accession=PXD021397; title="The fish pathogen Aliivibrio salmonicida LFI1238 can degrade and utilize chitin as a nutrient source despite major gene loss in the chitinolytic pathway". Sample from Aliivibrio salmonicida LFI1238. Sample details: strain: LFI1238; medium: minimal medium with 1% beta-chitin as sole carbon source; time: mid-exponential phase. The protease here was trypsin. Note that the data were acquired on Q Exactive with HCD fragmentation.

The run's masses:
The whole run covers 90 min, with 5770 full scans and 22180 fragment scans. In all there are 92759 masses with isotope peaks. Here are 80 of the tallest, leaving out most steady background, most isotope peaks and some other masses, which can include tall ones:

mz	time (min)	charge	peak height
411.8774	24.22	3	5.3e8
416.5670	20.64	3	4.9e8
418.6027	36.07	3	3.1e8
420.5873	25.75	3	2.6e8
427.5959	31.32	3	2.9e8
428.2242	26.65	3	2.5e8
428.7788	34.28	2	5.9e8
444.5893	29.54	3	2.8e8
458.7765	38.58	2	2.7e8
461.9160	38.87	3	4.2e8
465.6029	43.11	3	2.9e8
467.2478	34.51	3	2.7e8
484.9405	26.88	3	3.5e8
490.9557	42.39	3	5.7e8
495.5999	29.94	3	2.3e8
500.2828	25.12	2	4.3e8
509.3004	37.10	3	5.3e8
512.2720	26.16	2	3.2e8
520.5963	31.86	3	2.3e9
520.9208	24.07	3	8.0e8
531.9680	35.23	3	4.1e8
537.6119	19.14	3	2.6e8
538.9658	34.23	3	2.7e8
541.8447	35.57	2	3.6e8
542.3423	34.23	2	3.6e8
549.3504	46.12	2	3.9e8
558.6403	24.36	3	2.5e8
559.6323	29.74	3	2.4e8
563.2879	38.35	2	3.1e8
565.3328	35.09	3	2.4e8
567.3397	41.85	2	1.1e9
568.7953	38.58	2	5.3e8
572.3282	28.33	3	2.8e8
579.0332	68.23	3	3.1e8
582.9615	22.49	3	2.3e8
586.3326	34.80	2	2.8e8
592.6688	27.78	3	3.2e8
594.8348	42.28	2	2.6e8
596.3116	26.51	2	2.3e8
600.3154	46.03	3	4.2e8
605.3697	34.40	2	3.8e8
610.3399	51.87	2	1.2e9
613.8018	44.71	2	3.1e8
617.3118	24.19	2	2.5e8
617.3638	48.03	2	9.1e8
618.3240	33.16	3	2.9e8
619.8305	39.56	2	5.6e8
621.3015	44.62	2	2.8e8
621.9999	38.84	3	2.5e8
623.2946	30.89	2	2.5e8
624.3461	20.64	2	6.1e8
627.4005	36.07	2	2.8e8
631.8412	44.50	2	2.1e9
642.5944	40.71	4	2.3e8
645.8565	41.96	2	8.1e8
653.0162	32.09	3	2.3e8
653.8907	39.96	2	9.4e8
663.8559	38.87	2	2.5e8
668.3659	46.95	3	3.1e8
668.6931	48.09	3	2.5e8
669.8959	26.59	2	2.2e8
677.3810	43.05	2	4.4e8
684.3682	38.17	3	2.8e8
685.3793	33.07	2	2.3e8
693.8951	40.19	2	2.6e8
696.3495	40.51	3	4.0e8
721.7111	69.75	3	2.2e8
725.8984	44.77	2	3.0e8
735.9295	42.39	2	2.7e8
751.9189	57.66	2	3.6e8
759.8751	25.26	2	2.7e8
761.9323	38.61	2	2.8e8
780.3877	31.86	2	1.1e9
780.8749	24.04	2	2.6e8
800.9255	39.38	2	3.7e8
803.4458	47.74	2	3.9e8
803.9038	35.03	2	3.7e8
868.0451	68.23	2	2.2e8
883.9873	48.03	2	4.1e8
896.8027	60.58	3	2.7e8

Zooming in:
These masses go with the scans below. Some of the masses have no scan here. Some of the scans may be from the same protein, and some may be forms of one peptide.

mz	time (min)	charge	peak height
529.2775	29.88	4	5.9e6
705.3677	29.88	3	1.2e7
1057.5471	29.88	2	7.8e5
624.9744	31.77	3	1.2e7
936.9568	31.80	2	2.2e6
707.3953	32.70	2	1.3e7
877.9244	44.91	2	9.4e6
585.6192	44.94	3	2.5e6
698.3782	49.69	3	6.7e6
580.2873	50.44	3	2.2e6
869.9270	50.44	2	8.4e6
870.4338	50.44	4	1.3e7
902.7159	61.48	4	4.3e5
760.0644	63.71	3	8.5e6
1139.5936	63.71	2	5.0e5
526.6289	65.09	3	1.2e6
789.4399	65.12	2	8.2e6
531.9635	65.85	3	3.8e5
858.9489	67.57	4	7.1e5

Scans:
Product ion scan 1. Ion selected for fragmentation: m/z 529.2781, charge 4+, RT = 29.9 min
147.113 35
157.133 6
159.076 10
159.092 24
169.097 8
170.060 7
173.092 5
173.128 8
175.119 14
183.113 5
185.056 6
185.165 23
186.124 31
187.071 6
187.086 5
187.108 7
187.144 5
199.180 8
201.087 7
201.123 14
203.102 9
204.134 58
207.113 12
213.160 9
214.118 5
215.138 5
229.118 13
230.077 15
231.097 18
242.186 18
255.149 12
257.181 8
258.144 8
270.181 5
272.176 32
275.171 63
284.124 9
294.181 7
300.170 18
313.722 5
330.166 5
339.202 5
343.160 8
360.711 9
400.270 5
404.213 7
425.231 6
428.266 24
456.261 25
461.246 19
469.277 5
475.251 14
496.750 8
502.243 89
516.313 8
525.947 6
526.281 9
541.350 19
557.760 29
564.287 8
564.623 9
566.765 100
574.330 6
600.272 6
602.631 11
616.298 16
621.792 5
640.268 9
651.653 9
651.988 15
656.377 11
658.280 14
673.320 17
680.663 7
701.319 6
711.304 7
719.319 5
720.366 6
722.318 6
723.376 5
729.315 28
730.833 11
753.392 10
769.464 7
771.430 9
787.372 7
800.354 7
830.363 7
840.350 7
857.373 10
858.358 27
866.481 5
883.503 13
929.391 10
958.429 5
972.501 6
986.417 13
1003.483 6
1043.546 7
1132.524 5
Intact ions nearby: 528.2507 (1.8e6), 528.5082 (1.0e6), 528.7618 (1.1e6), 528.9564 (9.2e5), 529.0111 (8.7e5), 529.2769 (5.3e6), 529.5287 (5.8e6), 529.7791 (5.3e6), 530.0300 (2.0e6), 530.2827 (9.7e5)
Matches:
  IKWILDNVEGAREDAEAGK | firm, 99%
Source protein: Glycerol kinase (glpK, B6ER09)
Explained peaks: 147.113: y(1) | 159.076: internal-EG-CO | 159.092: imm. W | 173.092: internal-AE-CO | 186.124: y(2)-H2O | 187.071: internal-EG | 187.108: y(2)-NH3 | 201.087: internal-AE | 201.123: internal-LD-CO | 204.134: y(2) | 214.118: internal-NV | 229.118: internal-LD | 230.077: internal-DN | 242.186: b(2) | 258.144: y(3)-NH3 | 272.176: internal-WI-CO | 275.171: y(3) | 300.170: internal-WI | 343.160: internal-LDN | 400.270: a(3) | 404.213: y(4) | 428.266: b(3) | 475.251: y(5) | 502.243: y(10)++ | 541.350: b(4) | 557.760: y(11)-H2O++ | 566.765: y(11)++ | 616.298: y(12)++ | 673.320: y(13)++ | 719.319: y(7) | 722.318: y(14)-NH3++ | 730.833: y(14)++ | 769.464: b(6) | 787.372: y(15)++ | 866.481: b(7)-NH3 | 883.503: b(7) | 1003.483: y(10) | 1132.524: y(11)

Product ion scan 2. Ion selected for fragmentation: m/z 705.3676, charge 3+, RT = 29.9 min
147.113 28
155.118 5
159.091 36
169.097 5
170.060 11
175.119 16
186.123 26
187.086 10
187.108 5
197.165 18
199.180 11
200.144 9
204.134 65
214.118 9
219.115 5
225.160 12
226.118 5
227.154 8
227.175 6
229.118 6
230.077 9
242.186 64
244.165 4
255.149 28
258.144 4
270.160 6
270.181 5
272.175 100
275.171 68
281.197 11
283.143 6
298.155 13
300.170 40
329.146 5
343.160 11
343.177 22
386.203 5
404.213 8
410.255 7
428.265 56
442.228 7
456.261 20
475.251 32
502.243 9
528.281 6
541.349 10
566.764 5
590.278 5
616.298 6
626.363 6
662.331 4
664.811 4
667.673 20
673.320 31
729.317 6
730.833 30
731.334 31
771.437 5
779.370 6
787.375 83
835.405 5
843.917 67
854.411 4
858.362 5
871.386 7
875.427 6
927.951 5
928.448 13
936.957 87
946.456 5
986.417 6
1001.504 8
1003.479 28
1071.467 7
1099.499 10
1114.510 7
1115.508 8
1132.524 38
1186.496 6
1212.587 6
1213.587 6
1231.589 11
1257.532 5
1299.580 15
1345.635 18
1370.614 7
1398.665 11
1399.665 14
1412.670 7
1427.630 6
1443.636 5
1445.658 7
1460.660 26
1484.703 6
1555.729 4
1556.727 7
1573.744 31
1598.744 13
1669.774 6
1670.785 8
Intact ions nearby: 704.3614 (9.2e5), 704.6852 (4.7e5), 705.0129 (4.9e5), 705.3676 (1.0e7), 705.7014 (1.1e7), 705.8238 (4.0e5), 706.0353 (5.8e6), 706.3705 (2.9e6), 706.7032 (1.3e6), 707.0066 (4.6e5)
Same neutral mass as scan 1, in a different charge state and at about the same time. The peaks in common include scan 1's y(10), y(10)++, y(11), y(11)++, y(12)++, y(13)++, y(14)++ and y(15)++.
Matches:
  IKWILDNVEGAREDAEAGK | firm, 99%
Source protein: Glycerol kinase (glpK, B6ER09)
Explained peaks: 147.113: y(1) | 159.091: imm. W | 186.123: y(2)-H2O | 187.108: y(2)-NH3 | 199.180: internal-IL-CO | 204.134: y(2) | 214.118: internal-NV | 225.160: b(2)-NH3 | 227.175: internal-IL | 229.118: internal-LD | 230.077: internal-DN | 242.186: b(2) | 258.144: y(3)-NH3 | 272.175: internal-WI-CO | 275.171: y(3) | 300.170: internal-WI | 329.146: internal-DNV | 343.160: internal-LDN | 386.203: y(4)-H2O | 404.213: y(4) | 410.255: b(3)-H2O | 428.265: b(3) | 442.228: internal-LDNV | 475.251: y(5) | 502.243: y(10)++ | 528.281: internal-WILD | 541.349: b(4) | 566.764: y(11)++ | 590.278: y(6) | 616.298: y(12)++ | 664.811: y(13)-NH3++ | 667.673: y(18)+++ | 673.320: y(13)++ | 730.833: y(14)++ | 731.334: y(14)++ iso1 | 787.375: y(15)++ | 835.405: y(16)-NH3++ | 843.917: y(16)++ | 875.427: y(8) | 927.951: y(17)-H2O++ | 928.448: y(9)-H2O | 936.957: y(17)++ | 946.456: y(9) | 1003.479: y(10) | 1114.510: y(11)-H2O | 1115.508: y(11)-H2O iso1 | 1132.524: y(11) | 1213.587: y(12)-H2O | 1231.589: y(12) | 1345.635: y(13) | 1443.636: y(14)-NH3 | 1460.660: y(14) | 1555.729: y(15)-H2O | 1556.727: y(15)-NH3 | 1573.744: y(15)

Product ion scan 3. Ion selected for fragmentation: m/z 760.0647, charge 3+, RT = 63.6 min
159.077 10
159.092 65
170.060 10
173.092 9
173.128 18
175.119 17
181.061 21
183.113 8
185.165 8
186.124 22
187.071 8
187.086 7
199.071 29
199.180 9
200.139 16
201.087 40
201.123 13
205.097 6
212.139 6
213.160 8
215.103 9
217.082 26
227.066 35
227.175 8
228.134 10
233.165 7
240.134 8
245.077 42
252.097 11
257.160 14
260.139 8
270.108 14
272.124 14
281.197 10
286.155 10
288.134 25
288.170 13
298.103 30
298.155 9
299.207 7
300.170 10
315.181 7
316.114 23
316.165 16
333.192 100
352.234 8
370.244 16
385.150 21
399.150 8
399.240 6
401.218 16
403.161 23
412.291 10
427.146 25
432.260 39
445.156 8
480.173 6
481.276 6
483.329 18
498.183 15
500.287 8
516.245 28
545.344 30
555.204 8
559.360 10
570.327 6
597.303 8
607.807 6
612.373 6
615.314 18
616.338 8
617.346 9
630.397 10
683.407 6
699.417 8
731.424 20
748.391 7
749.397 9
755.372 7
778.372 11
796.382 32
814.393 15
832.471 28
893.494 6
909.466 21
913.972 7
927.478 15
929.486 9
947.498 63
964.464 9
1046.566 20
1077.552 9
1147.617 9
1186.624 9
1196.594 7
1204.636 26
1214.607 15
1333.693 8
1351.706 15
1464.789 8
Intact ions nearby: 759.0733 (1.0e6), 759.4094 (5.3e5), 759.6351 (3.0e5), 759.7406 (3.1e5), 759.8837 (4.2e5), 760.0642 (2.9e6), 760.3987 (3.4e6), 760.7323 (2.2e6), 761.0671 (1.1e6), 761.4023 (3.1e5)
Matches:
  EDAEAGKLLFGTVDTWLVWK | firm, 99%
Source protein: Glycerol kinase (glpK, B6ER09)
Explained peaks: 159.077: internal-GT | 159.092: imm. W | 173.092: internal-AE-CO | 173.128: internal-TV-CO | 183.113: internal-TV-H2O | 185.165: internal-LV-CO | 186.124: internal-GK | 187.071: internal-DA | 199.180: internal-LL-CO | 201.087: internal-AE | 201.123: internal-TV | 205.097: internal-FG | 213.160: internal-LV | 215.103: internal-VD | 217.082: a(2) | 227.066: b(2)-H2O | 227.175: internal-LL | 245.077: b(2) | 257.160: internal-AGK | 260.139: internal-TW-CO | 272.124: internal-AEA | 286.155: internal-VW | 288.134: internal-TW | 298.103: b(3)-H2O | 299.207: internal-GKL | 300.170: internal-WL | 315.181: y(2)-H2O | 316.114: b(3) | 316.165: y(2)-NH3 | 333.192: y(2) | 370.244: internal-AGKL | 385.150: internal-DTW-H2O | 399.240: internal-WLV | 401.218: internal-TWL | 403.161: internal-DTW | 412.291: internal-GKLL | 427.146: b(4)-H2O | 432.260: y(3) | 445.156: b(4) | 498.183: b(5)-H2O | 500.287: internal-TWLV | 516.245: internal-DTWL | 545.344: y(4) | 555.204: b(6)-H2O | 607.807: b(12)-H2O++ | 731.424: y(5) | 796.382: b(8)-H2O | 814.393: b(8) | 832.471: y(6) | 909.466: b(9)-H2O | 927.478: b(9) | 929.486: y(7)-H2O | 947.498: y(7) | 1046.566: y(8) | 1147.617: y(9) | 1186.624: y(10)-H2O | 1204.636: y(10) | 1214.607: b(12)-H2O | 1333.693: y(11)-H2O | 1351.706: y(11) | 1464.789: y(12)

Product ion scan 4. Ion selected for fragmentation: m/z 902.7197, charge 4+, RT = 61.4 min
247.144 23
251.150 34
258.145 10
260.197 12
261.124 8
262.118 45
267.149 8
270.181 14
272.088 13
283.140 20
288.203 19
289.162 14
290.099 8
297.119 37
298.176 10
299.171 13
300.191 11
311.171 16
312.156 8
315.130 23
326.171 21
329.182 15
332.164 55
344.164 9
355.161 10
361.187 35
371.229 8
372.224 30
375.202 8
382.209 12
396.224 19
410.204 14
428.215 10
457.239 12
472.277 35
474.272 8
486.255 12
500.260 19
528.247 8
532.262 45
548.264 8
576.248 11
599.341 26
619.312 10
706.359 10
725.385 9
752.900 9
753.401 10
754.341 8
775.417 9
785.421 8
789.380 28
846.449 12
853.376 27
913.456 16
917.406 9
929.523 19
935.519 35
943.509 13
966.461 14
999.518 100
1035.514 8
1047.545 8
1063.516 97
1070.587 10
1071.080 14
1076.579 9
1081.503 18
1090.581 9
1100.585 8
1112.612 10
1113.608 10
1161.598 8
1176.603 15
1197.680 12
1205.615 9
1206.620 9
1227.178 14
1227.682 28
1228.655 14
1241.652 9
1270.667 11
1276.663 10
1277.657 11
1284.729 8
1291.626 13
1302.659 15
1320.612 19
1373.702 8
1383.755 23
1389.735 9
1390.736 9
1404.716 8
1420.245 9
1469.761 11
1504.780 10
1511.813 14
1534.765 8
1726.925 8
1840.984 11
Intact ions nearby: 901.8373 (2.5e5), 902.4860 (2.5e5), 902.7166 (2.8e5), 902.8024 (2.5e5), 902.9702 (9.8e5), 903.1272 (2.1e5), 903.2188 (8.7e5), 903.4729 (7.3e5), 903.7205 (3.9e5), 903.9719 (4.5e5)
Matches:
  TMVFNINTLQWDEKLLKELDIPLSM[Oxidation]M[Oxidation]PEVK | good, 90%
Source protein: Glycerol kinase (glpK, B6ER09)
Explained peaks: 298.176: internal-PLS | 311.171: internal-INT-H2O | 326.171: internal-DIP | 329.182: internal-INT | 332.164: b(3) | 361.187: internal-VFN | 371.229: internal-EKL | 375.202: internal-FNI | 457.239: internal-NTLQ | 472.277: y(4) | 474.272: internal-VFNI | 486.255: internal-DEKL | 500.260: y(9)-CH4SO++ | 532.262: y(9)++ | 576.248: b(5)-NH3 | 619.312: y(5) | 706.359: b(6) | 789.380: y(7)-CH4SO | 853.376: y(7) | 966.461: y(8) | 999.518: y(9)-CH4SO | 1063.516: y(9) | 1176.603: y(10) | 1291.626: y(11) | 1404.716: y(12) | 1469.761: y(13)-CH4SO

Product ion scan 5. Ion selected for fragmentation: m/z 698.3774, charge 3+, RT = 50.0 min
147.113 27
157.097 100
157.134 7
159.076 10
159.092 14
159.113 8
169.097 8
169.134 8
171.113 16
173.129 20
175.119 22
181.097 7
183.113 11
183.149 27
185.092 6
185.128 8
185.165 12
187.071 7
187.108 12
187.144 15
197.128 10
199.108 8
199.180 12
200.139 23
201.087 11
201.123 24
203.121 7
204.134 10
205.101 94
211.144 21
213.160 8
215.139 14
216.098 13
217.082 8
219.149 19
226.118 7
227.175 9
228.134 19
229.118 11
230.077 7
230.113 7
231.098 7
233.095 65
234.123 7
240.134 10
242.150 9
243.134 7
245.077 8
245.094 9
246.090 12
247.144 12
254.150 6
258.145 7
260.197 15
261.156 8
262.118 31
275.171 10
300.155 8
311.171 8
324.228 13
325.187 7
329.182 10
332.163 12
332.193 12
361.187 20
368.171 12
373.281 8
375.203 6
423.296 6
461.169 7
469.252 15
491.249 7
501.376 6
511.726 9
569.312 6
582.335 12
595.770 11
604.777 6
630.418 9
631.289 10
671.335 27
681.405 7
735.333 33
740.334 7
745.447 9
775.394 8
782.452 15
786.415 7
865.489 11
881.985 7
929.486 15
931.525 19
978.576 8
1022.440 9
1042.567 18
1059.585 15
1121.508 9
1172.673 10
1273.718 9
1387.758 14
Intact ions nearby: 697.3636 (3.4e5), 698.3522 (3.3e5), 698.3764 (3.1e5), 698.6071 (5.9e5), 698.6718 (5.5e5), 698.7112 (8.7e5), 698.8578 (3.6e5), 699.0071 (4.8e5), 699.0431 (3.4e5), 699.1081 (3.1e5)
Matches:
  TMVFNINTLQWDEKLLK | firm, 99%
Source protein: Glycerol kinase (glpK, B6ER09)
Explained peaks: 147.113: y(1) | 159.092: imm. W | 187.144: y(3)++ | 205.101: a(2) | 233.095: b(2) | 260.197: y(2) | 311.171: internal-INT-H2O | 329.182: internal-INT | 332.163: b(3) | 361.187: internal-VFN | 373.281: y(3) | 375.203: internal-FNI | 501.376: y(4) | 630.418: y(5) | 745.447: y(6) | 931.525: y(7) | 1059.585: y(8) | 1172.673: y(9) | 1273.718: y(10) | 1387.758: y(11)

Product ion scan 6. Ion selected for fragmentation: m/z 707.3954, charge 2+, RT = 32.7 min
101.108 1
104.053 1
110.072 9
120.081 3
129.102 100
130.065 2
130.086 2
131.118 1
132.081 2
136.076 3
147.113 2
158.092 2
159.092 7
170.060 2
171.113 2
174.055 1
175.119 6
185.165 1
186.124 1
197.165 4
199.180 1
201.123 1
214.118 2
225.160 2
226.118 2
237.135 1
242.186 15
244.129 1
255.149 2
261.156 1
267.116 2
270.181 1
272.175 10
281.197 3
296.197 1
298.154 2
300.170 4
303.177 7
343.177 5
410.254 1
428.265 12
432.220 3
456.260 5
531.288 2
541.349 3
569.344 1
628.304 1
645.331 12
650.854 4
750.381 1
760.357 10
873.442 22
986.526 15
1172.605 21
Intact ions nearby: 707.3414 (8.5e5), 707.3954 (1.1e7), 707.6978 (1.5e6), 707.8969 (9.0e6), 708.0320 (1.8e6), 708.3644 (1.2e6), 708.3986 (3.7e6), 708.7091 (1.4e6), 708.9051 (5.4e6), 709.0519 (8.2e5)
Against scan 2, this peptide measures about 700.30 Da lighter. Shared peaks include scan 2's b(2), b(3) and b(4). Shifted by that mass: that scan's y(8) to 175.119 (y(1) here), y(10) to 303.177 (y(3) here), y(11) to 432.220 (y(4) here), y(12) to 531.288 (y(5) here), y(13) to 645.331 (y(6) here).
Matches:
  IKWILDNVEGAR | firm, 99%
Source protein: Glycerol kinase (glpK, B6ER09)
Explained peaks: 101.108: imm. K | 158.092: y(1)-NH3 | 159.092: imm. W | 175.119: y(1) | 186.124: internal-NV-CO | 214.118: internal-NV | 225.160: b(2)-NH3 | 242.186: b(2) | 272.175: internal-WI-CO | 300.170: internal-WI | 303.177: y(3) | 410.254: b(3)-H2O | 428.265: b(3) | 432.220: y(4) | 531.288: y(5) | 541.349: b(4) | 628.304: y(6)-NH3 | 645.331: y(6) | 650.854: y(11)++ | 760.357: y(7) | 873.442: y(8) | 986.526: y(9) | 1172.605: y(10)

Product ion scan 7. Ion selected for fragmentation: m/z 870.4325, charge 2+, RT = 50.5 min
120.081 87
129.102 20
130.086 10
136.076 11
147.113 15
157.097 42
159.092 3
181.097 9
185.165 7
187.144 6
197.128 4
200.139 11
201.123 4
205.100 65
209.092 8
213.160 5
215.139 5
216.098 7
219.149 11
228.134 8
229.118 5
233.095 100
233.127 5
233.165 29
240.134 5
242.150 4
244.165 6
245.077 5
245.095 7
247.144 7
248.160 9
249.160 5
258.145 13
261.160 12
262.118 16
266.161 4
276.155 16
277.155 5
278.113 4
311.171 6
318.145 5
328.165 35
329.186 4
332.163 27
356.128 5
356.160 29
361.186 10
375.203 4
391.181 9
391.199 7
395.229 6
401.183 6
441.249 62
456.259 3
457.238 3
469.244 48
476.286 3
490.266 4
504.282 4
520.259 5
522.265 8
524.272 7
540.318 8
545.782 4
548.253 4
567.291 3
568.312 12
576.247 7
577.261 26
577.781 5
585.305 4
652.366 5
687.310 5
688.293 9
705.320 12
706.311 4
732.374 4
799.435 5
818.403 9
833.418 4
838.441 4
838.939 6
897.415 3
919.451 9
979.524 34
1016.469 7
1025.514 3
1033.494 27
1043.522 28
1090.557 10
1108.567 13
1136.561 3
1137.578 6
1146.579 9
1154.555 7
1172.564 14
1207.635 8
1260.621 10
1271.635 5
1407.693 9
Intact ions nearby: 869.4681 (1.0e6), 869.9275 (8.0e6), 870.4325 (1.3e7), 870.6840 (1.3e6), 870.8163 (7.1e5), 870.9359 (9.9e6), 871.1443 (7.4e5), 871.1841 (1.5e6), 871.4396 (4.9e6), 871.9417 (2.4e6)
Matches:
  TMVFNINTLQWDEK at M+1 | firm, 99%
Source protein: Glycerol kinase (glpK, B6ER09)
Explained peaks: 120.081: imm. F | 129.102: y(1)-H2O | 130.086: y(1)-NH3 | 147.113: y(1) | 159.092: imm. W | 205.100: a(2) | 233.095: b(2) | 258.145: y(2)-H2O | 276.155: y(2) | 332.163: b(3) | 361.186: internal-VFN | 375.203: internal-FNI | 391.181: y(3) | 457.238: internal-NTLQ | 576.247: b(5)-NH3 | 577.261: y(4) | 687.310: y(5)-H2O | 688.293: y(5)-NH3 | 705.320: y(5) | 818.403: y(6) | 919.451: y(7) | 1016.469: y(8)-NH3 | 1033.494: y(8) | 1146.579: y(9) | 1260.621: y(10) | 1407.693: y(11)

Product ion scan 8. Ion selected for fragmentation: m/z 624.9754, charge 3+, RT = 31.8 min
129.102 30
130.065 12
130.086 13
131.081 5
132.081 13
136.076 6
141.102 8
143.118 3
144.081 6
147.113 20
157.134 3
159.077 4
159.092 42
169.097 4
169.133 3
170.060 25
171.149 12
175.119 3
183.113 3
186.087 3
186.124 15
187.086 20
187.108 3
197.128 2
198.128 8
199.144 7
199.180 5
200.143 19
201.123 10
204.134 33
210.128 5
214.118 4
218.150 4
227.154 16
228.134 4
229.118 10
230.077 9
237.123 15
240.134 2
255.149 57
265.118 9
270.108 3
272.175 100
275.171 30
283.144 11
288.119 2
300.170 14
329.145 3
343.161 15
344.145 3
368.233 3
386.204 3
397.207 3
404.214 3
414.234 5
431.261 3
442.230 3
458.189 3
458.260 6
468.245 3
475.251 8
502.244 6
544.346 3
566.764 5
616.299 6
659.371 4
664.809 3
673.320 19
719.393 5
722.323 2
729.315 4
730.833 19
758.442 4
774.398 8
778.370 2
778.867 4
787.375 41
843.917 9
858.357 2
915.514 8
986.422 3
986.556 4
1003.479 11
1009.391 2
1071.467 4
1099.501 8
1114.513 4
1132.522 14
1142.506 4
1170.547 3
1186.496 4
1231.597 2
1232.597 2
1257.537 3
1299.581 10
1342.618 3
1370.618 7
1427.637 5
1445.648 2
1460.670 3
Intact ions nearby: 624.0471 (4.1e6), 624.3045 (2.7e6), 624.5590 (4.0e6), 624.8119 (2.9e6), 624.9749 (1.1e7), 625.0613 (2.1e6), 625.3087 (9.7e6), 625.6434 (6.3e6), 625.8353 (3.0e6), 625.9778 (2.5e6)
Against scan 2, this peptide measures about 241.18 Da lighter. The peaks in common include that scan's y(11)++, y(12), y(12)++, y(13)++, y(14), y(14)++, y(15)++ and y(16)++. Moved by the same mass: that scan's b(4) to 300.170 (b(2) here).
Matches:
  WILDNVEGAREDAEAGK | firm, 99%
Source protein: Glycerol kinase (glpK, B6ER09)
Explained peaks: 129.102: y(1)-H2O | 130.086: y(1)-NH3 | 147.113: y(1) | 159.092: imm. W | 186.124: y(2)-H2O | 187.108: y(2)-NH3 | 201.123: internal-LD-CO | 204.134: y(2) | 214.118: internal-NV | 229.118: internal-LD | 230.077: internal-DN | 272.175: a(2) | 275.171: y(3) | 300.170: b(2) | 329.145: internal-DNV | 343.161: internal-LDN | 386.204: y(4)-H2O | 404.214: y(4) | 442.230: internal-LDNV | 458.189: internal-DNVE | 475.251: y(5) | 502.244: y(10)++ | 566.764: y(11)++ | 616.299: y(12)++ | 664.809: y(13)-NH3++ | 673.320: y(13)++ | 722.323: y(14)-NH3++ | 730.833: y(14)++ | 778.370: y(15)-H2O++ | 778.867: y(15)-NH3++ | 787.375: y(15)++ | 843.917: y(16)++ | 1003.479: y(10) | 1114.513: y(11)-H2O | 1132.522: y(11) | 1231.597: y(12) | 1232.597: y(12) iso1 | 1460.670: y(14)
Further peaks fit a co-eluting peptide: VVESAIANAEHNEGADIDDLNVAK, charge 4, m/z 624.31; its peaks: 199.144: b(2) | 218.150: y(2) | 431.261: y(4) | 544.346: y(5) | 659.371: y(6) | 774.398: y(7)

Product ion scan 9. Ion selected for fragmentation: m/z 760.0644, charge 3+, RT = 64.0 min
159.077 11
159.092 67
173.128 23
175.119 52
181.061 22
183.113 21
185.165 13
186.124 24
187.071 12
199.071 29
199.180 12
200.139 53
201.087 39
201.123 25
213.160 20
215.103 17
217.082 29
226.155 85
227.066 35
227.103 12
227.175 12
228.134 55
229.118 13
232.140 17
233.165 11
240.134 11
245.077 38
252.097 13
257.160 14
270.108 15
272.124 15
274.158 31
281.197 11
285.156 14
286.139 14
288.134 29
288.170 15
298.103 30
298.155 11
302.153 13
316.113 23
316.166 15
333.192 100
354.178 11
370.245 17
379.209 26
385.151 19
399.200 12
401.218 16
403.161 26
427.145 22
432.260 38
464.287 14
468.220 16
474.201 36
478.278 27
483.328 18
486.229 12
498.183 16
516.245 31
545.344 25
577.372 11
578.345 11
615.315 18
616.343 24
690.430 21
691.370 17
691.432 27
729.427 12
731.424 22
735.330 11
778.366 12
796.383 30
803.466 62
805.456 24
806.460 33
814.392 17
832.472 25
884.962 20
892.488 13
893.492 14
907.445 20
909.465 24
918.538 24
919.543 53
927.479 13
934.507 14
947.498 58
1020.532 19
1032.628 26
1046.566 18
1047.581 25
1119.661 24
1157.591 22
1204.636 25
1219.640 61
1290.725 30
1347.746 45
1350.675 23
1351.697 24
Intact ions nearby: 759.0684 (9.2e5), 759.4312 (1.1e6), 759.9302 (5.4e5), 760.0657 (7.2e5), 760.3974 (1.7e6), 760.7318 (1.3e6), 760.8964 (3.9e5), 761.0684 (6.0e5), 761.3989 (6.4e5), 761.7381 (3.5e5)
The same precursor as scan 3 and at about the same time. Recurring here: that scan's y(3), y(4), y(5), y(6), y(7), y(8), y(10) and y(11).
Matches:
  EDAEAGKLLFGTVDTWLVWK | firm, 99%
Source protein: Glycerol kinase (glpK, B6ER09)
Explained peaks: 159.092: imm. W | 217.082: a(2) | 227.066: b(2)-H2O | 245.077: b(2) | 257.160: internal-AGK | 272.124: internal-AEA | 298.103: b(3)-H2O | 316.113: b(3) | 316.166: y(2)-NH3 | 333.192: y(2) | 370.245: internal-AGKL | 385.151: internal-DTW-H2O | 401.218: internal-TWL | 403.161: internal-DTW | 427.145: b(4)-H2O | 432.260: y(3) | 498.183: b(5)-H2O | 516.245: internal-DTWL | 545.344: y(4) | 731.424: y(5) | 796.383: b(8)-H2O | 814.392: b(8) | 832.472: y(6) | 909.465: b(9)-H2O | 927.479: b(9) | 947.498: y(7) | 1046.566: y(8) | 1204.636: y(10) | 1351.697: y(11)

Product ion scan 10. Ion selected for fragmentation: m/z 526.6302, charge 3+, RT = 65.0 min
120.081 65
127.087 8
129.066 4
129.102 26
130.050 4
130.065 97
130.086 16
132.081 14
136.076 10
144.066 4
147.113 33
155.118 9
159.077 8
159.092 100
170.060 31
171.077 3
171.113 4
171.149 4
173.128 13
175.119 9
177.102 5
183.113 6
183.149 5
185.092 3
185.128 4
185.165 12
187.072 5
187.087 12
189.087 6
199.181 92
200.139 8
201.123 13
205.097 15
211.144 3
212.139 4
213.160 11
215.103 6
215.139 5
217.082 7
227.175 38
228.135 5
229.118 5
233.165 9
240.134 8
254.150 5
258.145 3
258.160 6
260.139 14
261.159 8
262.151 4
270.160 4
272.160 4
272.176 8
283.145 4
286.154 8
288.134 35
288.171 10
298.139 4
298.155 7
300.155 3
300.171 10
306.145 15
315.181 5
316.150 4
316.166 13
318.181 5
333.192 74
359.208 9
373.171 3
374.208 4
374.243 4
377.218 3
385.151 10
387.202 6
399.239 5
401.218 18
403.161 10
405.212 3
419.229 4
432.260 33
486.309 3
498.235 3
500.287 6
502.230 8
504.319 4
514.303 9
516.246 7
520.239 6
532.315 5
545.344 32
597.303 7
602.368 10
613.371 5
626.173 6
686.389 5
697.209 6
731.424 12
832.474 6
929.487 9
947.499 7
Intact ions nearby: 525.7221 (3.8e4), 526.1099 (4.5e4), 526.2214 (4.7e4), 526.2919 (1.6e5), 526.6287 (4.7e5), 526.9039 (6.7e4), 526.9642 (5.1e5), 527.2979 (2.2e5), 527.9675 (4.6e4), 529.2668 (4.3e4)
Relative to scan 9, this peptide measures about 700.30 Da lighter. The peaks in common include that scan's y(2), y(3), y(4), y(5), y(6) and y(7). Moved by the same mass: that scan's b(9) to 227.175 (b(2) here).
Matches:
  LLFGTVDTWLVWK | firm, 99%
Source protein: Glycerol kinase (glpK, B6ER09)
Explained peaks: 120.081: imm. F | 129.102: y(1)-H2O | 130.086: y(1)-NH3 | 147.113: y(1) | 159.077: internal-GT | 159.092: imm. W | 173.128: internal-TV-CO | 177.102: internal-FG-CO | 183.113: internal-TV-H2O | 185.165: internal-LV-CO | 189.087: internal-DT-CO | 199.181: a(2) | 201.123: internal-TV | 205.097: internal-FG | 213.160: internal-LV | 215.103: internal-VD | 217.082: internal-DT | 227.175: b(2) | 233.165: internal-LF-CO | 240.134: internal-GTV-H2O | 258.145: internal-GTV | 258.160: internal-VW-CO | 260.139: internal-TW-CO | 261.159: internal-LF | 272.176: internal-WL-CO | 286.154: internal-VW | 288.134: internal-TW | 298.139: internal-TVD-H2O | 300.171: internal-WL | 306.145: internal-FGT | 315.181: y(2)-H2O | 316.150: internal-TVD | 316.166: y(2)-NH3 | 318.181: internal-LFG | 333.192: y(2) | 373.171: internal-GTVD | 374.243: b(3) | 385.151: internal-DTW-H2O | 399.239: internal-WLV | 401.218: internal-TWL | 403.161: internal-DTW | 405.212: internal-FGTV | 419.229: internal-LFGT | 432.260: y(3) | 500.287: internal-TWLV | 502.230: internal-VDTW | 504.319: a(5) | 514.303: b(5)-H2O | 516.246: internal-DTWL | 532.315: b(5) | 545.344: y(4) | 613.371: b(6)-H2O | 731.424: y(5) | 832.474: y(6) | 929.487: y(7)-H2O | 947.499: y(7)

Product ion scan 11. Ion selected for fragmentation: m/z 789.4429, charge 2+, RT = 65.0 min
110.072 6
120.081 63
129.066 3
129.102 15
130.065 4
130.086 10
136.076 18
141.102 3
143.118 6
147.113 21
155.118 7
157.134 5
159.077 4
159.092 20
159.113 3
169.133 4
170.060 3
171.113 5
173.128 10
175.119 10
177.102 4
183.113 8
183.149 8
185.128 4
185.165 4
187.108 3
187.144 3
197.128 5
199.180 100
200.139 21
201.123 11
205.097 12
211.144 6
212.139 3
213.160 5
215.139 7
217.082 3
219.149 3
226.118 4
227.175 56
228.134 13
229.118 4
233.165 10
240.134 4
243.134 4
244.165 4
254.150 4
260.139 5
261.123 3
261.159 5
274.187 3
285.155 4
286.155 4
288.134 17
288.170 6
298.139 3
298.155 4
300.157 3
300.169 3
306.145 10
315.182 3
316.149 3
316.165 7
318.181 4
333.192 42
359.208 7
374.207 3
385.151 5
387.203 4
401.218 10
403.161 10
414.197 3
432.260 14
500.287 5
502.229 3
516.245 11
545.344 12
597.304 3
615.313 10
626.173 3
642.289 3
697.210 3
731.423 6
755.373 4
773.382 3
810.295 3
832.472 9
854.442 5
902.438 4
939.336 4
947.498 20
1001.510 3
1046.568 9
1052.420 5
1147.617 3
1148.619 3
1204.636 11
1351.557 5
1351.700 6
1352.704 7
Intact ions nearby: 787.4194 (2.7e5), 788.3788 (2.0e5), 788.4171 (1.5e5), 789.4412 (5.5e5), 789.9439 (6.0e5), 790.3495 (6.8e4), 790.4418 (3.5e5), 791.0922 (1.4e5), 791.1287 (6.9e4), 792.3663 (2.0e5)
Same neutral mass as scan 10, at another charge and at about the same time. The peaks in common include scan 10's b(2), y(1), y(2), y(3), y(4), y(5), y(6) and y(7).
Matches:
  LLFGTVDTWLVWK | firm, 99%
Source protein: Glycerol kinase (glpK, B6ER09)
Explained peaks: 120.081: imm. F | 129.102: y(1)-H2O | 130.086: y(1)-NH3 | 147.113: y(1) | 159.077: internal-GT | 159.092: imm. W | 173.128: internal-TV-CO | 177.102: internal-FG-CO | 183.113: internal-TV-H2O | 185.165: internal-LV-CO | 199.180: a(2) | 201.123: internal-TV | 205.097: internal-FG | 213.160: internal-LV | 217.082: internal-DT | 227.175: b(2) | 233.165: internal-LF-CO | 260.139: internal-TW-CO | 261.159: internal-LF | 286.155: internal-VW | 288.134: internal-TW | 298.139: internal-TVD-H2O | 300.169: internal-WL | 306.145: internal-FGT | 315.182: y(2)-H2O | 316.149: internal-TVD | 316.165: y(2)-NH3 | 318.181: internal-LFG | 333.192: y(2) | 385.151: internal-DTW-H2O | 401.218: internal-TWL | 403.161: internal-DTW | 432.260: y(3) | 500.287: internal-TWLV | 502.229: internal-VDTW | 516.245: internal-DTWL | 545.344: y(4) | 731.423: y(5) | 832.472: y(6) | 947.498: y(7) | 1046.568: y(8) | 1147.617: y(9) | 1148.619: y(9) iso1 | 1204.636: y(10) | 1351.700: y(11) | 1352.704: y(11) iso1

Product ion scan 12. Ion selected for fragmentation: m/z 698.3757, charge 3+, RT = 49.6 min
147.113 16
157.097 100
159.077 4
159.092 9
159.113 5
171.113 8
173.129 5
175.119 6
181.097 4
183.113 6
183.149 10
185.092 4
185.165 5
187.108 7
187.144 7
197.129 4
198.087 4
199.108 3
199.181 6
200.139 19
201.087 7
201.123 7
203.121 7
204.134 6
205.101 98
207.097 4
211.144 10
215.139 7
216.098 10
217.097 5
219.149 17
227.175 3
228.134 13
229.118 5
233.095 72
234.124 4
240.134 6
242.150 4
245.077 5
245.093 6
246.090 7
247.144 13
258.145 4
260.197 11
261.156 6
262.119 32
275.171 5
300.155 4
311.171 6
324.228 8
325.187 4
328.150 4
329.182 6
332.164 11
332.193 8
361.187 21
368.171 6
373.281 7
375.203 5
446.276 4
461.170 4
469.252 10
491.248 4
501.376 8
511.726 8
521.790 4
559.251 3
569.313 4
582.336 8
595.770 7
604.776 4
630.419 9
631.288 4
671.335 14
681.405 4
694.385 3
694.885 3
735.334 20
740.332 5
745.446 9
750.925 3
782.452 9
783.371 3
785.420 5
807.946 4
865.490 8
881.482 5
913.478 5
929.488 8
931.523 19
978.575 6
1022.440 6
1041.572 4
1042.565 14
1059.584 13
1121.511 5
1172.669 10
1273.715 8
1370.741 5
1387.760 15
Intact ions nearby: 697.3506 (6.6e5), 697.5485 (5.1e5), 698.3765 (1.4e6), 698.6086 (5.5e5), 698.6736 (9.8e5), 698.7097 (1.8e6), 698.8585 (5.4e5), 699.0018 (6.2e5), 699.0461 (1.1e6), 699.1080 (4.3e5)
Same precursor as scan 5 and at about the same time. Recurring here: that scan's y(4), y(5), y(6), y(7), y(8), y(9), y(10) and y(11).
Matches:
  TMVFNINTLQWDEKLLK | firm, 99%
Source protein: Glycerol kinase (glpK, B6ER09)
Explained peaks: 147.113: y(1) | 159.092: imm. W | 187.144: y(3)++ | 205.101: a(2) | 233.095: b(2) | 260.197: y(2) | 311.171: internal-INT-H2O | 329.182: internal-INT | 332.164: b(3) | 361.187: internal-VFN | 373.281: y(3) | 375.203: internal-FNI | 501.376: y(4) | 559.251: internal-WDEK | 630.419: y(5) | 694.385: y(11)++ | 694.885: y(11)++ iso1 | 745.446: y(6) | 750.925: y(12)++ | 807.946: y(13)++ | 881.482: y(14)++ | 931.523: y(7) | 1041.572: y(8)-H2O | 1042.565: y(8)-NH3 | 1059.584: y(8) | 1172.669: y(9) | 1273.715: y(10) | 1370.741: y(11)-NH3 | 1387.760: y(11)
Further peaks fit a co-eluting peptide: MNPLLVSVEDNFPM[Oxidation]TDAGK, charge 3, m/z 698.67; its peaks: 204.134: y(2) | 246.090: b(2) | 275.171: y(3) | 491.248: y(5) | 569.313: b(5) | 735.334: y(7)

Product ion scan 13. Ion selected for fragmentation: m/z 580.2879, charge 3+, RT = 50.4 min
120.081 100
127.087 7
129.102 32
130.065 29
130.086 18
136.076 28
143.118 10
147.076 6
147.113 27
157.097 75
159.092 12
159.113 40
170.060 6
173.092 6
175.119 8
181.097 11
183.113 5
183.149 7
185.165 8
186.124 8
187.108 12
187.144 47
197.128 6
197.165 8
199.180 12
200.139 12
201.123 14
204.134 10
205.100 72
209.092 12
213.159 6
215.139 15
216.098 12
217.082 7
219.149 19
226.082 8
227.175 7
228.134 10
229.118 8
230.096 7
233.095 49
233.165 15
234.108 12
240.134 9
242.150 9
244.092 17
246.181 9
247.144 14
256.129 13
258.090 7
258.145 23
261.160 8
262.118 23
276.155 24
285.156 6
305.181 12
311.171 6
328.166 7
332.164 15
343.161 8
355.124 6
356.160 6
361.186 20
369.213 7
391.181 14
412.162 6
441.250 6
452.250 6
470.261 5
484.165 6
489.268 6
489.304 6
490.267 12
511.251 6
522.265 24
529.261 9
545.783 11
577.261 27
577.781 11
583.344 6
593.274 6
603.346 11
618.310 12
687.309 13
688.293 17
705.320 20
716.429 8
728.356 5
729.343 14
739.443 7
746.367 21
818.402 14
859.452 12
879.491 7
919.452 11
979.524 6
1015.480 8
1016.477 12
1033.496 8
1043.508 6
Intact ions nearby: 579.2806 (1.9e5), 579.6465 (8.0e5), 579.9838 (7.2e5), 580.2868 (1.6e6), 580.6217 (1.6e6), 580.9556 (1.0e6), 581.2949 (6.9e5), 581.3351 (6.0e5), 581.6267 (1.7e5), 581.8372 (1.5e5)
Against scan 12, this peptide measures about 354.26 Da lighter. Shared peaks include scan 12's b(2), b(3) and y(1). Shifted by that mass: scan 12's y(5) to 276.155 (y(2) here), y(6) to 391.181 (y(3) here), y(7) to 577.261 (y(4) here), y(8) to 705.320 (y(5) here), y(9) to 818.402 (y(6) here).
Matches:
  TMVFNINTLQWDEK | firm, 99%
Source protein: Glycerol kinase (glpK, B6ER09)
Explained peaks: 120.081: imm. F | 129.102: y(1)-H2O | 130.086: y(1)-NH3 | 147.113: y(1) | 159.092: imm. W | 205.100: a(2) | 233.095: b(2) | 258.145: y(2)-H2O | 276.155: y(2) | 332.164: b(3) | 361.186: internal-VFN | 391.181: y(3) | 577.261: y(4) | 593.274: b(5) | 687.309: y(5)-H2O | 688.293: y(5)-NH3 | 705.320: y(5) | 818.402: y(6) | 919.452: y(7) | 1015.480: y(8)-H2O | 1016.477: y(8)-NH3 | 1033.496: y(8)

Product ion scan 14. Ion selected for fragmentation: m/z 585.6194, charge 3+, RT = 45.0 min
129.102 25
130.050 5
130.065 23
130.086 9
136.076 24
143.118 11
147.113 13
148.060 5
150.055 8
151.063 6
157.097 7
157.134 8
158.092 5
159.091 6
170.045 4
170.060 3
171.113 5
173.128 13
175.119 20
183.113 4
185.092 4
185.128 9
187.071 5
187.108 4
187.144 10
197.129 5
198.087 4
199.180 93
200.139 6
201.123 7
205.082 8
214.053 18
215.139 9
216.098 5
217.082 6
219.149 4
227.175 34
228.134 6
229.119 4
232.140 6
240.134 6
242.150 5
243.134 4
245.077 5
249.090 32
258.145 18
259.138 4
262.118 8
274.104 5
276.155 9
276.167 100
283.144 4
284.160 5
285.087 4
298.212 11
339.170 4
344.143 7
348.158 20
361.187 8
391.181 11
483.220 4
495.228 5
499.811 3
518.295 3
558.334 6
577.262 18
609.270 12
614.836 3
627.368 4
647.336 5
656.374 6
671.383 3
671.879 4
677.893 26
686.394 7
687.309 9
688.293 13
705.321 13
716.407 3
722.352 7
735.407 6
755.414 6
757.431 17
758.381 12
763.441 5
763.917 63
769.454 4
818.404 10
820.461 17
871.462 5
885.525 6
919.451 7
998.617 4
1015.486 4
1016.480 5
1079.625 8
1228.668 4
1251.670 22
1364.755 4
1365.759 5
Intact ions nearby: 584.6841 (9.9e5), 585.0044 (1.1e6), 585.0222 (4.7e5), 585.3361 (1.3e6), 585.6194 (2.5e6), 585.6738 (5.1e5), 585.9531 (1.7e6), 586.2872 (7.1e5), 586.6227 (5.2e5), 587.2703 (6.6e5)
Relative to scan 13, the neutral mass is about 15.99 Da heavier. Shared peaks include scan 13's y(1), y(2), y(3), y(4), y(5), y(6) and y(7). Moved by the same mass: scan 13's b(2) to 249.090, b(3) to 348.158, b(5) to 609.270.
Matches:
  TM[Oxidation]VFNINTLQWDEK | firm, 99%
Source protein: Glycerol kinase (glpK, B6ER09)
Explained peaks: 129.102: y(1)-H2O | 130.086: y(1)-NH3 | 147.113: y(1) | 159.091: imm. W | 185.092: b(2)-CH4SO | 249.090: b(2) | 258.145: y(2)-H2O | 276.155: y(2) | 284.160: b(3)-CH4SO | 348.158: b(3) | 361.187: internal-VFN | 391.181: y(3) | 495.228: b(4) | 577.262: y(4) | 609.270: b(5) | 687.309: y(5)-H2O | 688.293: y(5)-NH3 | 705.321: y(5) | 722.352: b(6) | 818.404: y(6) | 919.451: y(7) | 1015.486: y(8)-H2O
Further peaks fit a co-eluting peptide: LLALIDDLKAQGVNIR, charge 3, m/z 584.68; its peaks: 175.119: y(1) | 227.175: b(2) | 298.212: b(3) | 558.334: y(5) | 686.394: y(6) | 757.431: y(7) | 885.525: y(8) | 1228.668: y(11)

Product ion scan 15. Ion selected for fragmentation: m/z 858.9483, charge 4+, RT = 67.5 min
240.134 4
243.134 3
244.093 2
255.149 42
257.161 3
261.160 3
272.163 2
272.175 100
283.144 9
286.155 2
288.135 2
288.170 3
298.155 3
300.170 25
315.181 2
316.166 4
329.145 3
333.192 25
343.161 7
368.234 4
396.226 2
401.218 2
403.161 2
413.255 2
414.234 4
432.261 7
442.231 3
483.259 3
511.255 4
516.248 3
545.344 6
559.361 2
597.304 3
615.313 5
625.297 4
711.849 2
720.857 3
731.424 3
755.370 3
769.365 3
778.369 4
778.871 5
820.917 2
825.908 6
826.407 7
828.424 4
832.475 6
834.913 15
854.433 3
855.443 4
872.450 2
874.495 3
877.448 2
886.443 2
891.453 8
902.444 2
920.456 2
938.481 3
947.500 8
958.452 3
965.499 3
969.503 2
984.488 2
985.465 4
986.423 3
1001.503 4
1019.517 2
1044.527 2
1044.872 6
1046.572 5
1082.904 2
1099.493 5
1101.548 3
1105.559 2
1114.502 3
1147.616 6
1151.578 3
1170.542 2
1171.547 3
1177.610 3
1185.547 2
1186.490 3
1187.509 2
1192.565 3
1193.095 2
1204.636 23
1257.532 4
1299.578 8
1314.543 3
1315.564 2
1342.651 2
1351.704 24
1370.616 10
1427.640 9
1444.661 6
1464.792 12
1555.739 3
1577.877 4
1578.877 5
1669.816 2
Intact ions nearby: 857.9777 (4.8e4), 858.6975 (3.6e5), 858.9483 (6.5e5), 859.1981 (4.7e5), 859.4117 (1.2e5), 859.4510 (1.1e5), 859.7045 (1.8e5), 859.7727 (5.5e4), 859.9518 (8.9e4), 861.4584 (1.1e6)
Matches:
  WILDNVEGAREDAEAGKLLFGTVDTWLVWK at M+1 | good, 90%
Source protein: Glycerol kinase (glpK, B6ER09)
Explained peaks: 257.161: internal-AGK | 261.160: internal-LF | 272.175: a(2) | 286.155: internal-VW | 288.135: internal-TW | 300.170: b(2) | 315.181: y(2)-H2O | 316.166: y(2)-NH3 | 329.145: internal-DNV | 333.192: y(2) | 343.161: internal-LDN | 401.218: internal-TWL | 403.161: internal-DTW | 413.255: b(3) | 432.261: y(3) | 442.231: internal-LDNV | 516.248: internal-DTWL | 545.344: y(4) | 625.297: b(5)-NH3 | 731.424: y(5) | 832.475: y(6) | 854.433: p-NH3++++ | 947.500: y(7) | 984.488: b(18)++ | 1044.872: y(28)+++ | 1046.572: y(8) | 1105.559: b(20)-H2O++ | 1147.616: y(9) | 1204.636: y(10) | 1351.704: y(11) | 1464.792: y(12) | 1577.877: y(13) | 1578.877: y(13) iso1

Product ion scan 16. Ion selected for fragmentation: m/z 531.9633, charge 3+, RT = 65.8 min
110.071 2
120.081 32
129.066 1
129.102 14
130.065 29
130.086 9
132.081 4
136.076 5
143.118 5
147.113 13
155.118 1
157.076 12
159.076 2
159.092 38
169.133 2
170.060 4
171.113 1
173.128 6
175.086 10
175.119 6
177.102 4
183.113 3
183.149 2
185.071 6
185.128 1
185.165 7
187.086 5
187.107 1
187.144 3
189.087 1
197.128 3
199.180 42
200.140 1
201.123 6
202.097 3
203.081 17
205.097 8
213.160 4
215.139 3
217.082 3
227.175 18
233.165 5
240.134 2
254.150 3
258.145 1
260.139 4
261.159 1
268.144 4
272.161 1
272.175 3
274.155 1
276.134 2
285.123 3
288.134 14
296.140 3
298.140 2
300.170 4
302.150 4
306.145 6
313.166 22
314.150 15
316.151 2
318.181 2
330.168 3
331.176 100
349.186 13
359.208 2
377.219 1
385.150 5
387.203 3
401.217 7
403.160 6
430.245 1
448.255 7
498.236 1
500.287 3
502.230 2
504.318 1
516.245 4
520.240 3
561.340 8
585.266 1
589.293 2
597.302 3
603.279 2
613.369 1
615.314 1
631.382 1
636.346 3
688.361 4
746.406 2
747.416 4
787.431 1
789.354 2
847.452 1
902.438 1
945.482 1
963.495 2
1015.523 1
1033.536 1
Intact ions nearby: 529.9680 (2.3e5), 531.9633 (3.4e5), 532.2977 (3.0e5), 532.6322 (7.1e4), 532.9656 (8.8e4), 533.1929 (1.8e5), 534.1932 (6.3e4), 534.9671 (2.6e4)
Against scan 11, the neutral mass is about 16.00 Da heavier. Recurring here: scan 11's b(2) and y(1). Moved by the same mass: scan 11's y(2) to 349.186, y(3) to 448.255, y(4) to 561.340, y(5) to 747.416, y(7) to 963.495.
Matches:
  LLFGTVDTWLVW[Oxidation]K | good, 90%
Source protein: Glycerol kinase (glpK, B6ER09)
Explained peaks: 120.081: imm. F | 129.102: y(1)-H2O | 130.086: y(1)-NH3 | 147.113: y(1) | 159.092: imm. W | 199.180: a(2) | 227.175: b(2) | 240.134: internal-GTV-H2O | 258.145: internal-GTV | 288.134: internal-FGT-H2O | 298.140: internal-TVD-H2O | 306.145: internal-FGT | 316.151: internal-TVD | 318.181: internal-LFG | 331.176: y(2)-H2O | 349.186: y(2) | 385.150: internal-DTW-H2O | 401.217: internal-TWL | 403.160: internal-DTW | 430.245: y(3)-H2O | 448.255: y(3) | 500.287: internal-TWLV | 502.230: internal-VDTW | 516.245: internal-DTWL | 561.340: y(4) | 613.369: b(6)-H2O | 631.382: b(6) | 746.406: b(7) | 747.416: y(5) | 847.452: b(8) | 945.482: y(7)-H2O | 963.495: y(7) | 1015.523: b(9)-H2O | 1033.536: b(9)

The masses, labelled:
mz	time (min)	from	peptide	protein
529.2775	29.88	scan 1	IKWILDNVEGAREDAEAGK	glpK
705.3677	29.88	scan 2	IKWILDNVEGAREDAEAGK	glpK
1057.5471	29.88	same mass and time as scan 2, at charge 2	IKWILDNVEGAREDAEAGK	glpK
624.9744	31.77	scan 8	WILDNVEGAREDAEAGK	glpK
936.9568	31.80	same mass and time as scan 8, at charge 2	WILDNVEGAREDAEAGK	glpK
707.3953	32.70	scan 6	IKWILDNVEGAR	glpK
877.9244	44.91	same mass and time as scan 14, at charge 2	TM[Oxidation]VFNINTLQWDEK	glpK
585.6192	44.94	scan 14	TM[Oxidation]VFNINTLQWDEK	glpK
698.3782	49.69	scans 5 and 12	TMVFNINTLQWDEKLLK	glpK
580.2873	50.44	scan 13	TMVFNINTLQWDEK	glpK
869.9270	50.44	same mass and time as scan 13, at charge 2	TMVFNINTLQWDEK	glpK
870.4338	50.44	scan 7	TMVFNINTLQWDEK at M+1	glpK
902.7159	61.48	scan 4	TMVFNINTLQWDEKLLKELDIPLSM[Oxidation]M[Oxidation]PEVK	glpK
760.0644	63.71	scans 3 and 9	EDAEAGKLLFGTVDTWLVWK	glpK
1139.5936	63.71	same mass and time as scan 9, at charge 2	EDAEAGKLLFGTVDTWLVWK	glpK
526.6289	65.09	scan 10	LLFGTVDTWLVWK	glpK
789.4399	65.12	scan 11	LLFGTVDTWLVWK	glpK
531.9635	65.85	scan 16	LLFGTVDTWLVW[Oxidation]K	glpK
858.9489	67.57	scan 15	WILDNVEGAREDAEAGKLLFGTVDTWLVWK at M+1	glpK

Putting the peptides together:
- Scans 1, 2, 3, 4, 5, 6, 7, 8, 9, 10, 11, 12, 13, 14, 15 and 16: 9 peptides of Glycerol kinase (glpK, B6ER09). These scans cover residues 142-173 and 190-219 of its 504 residues.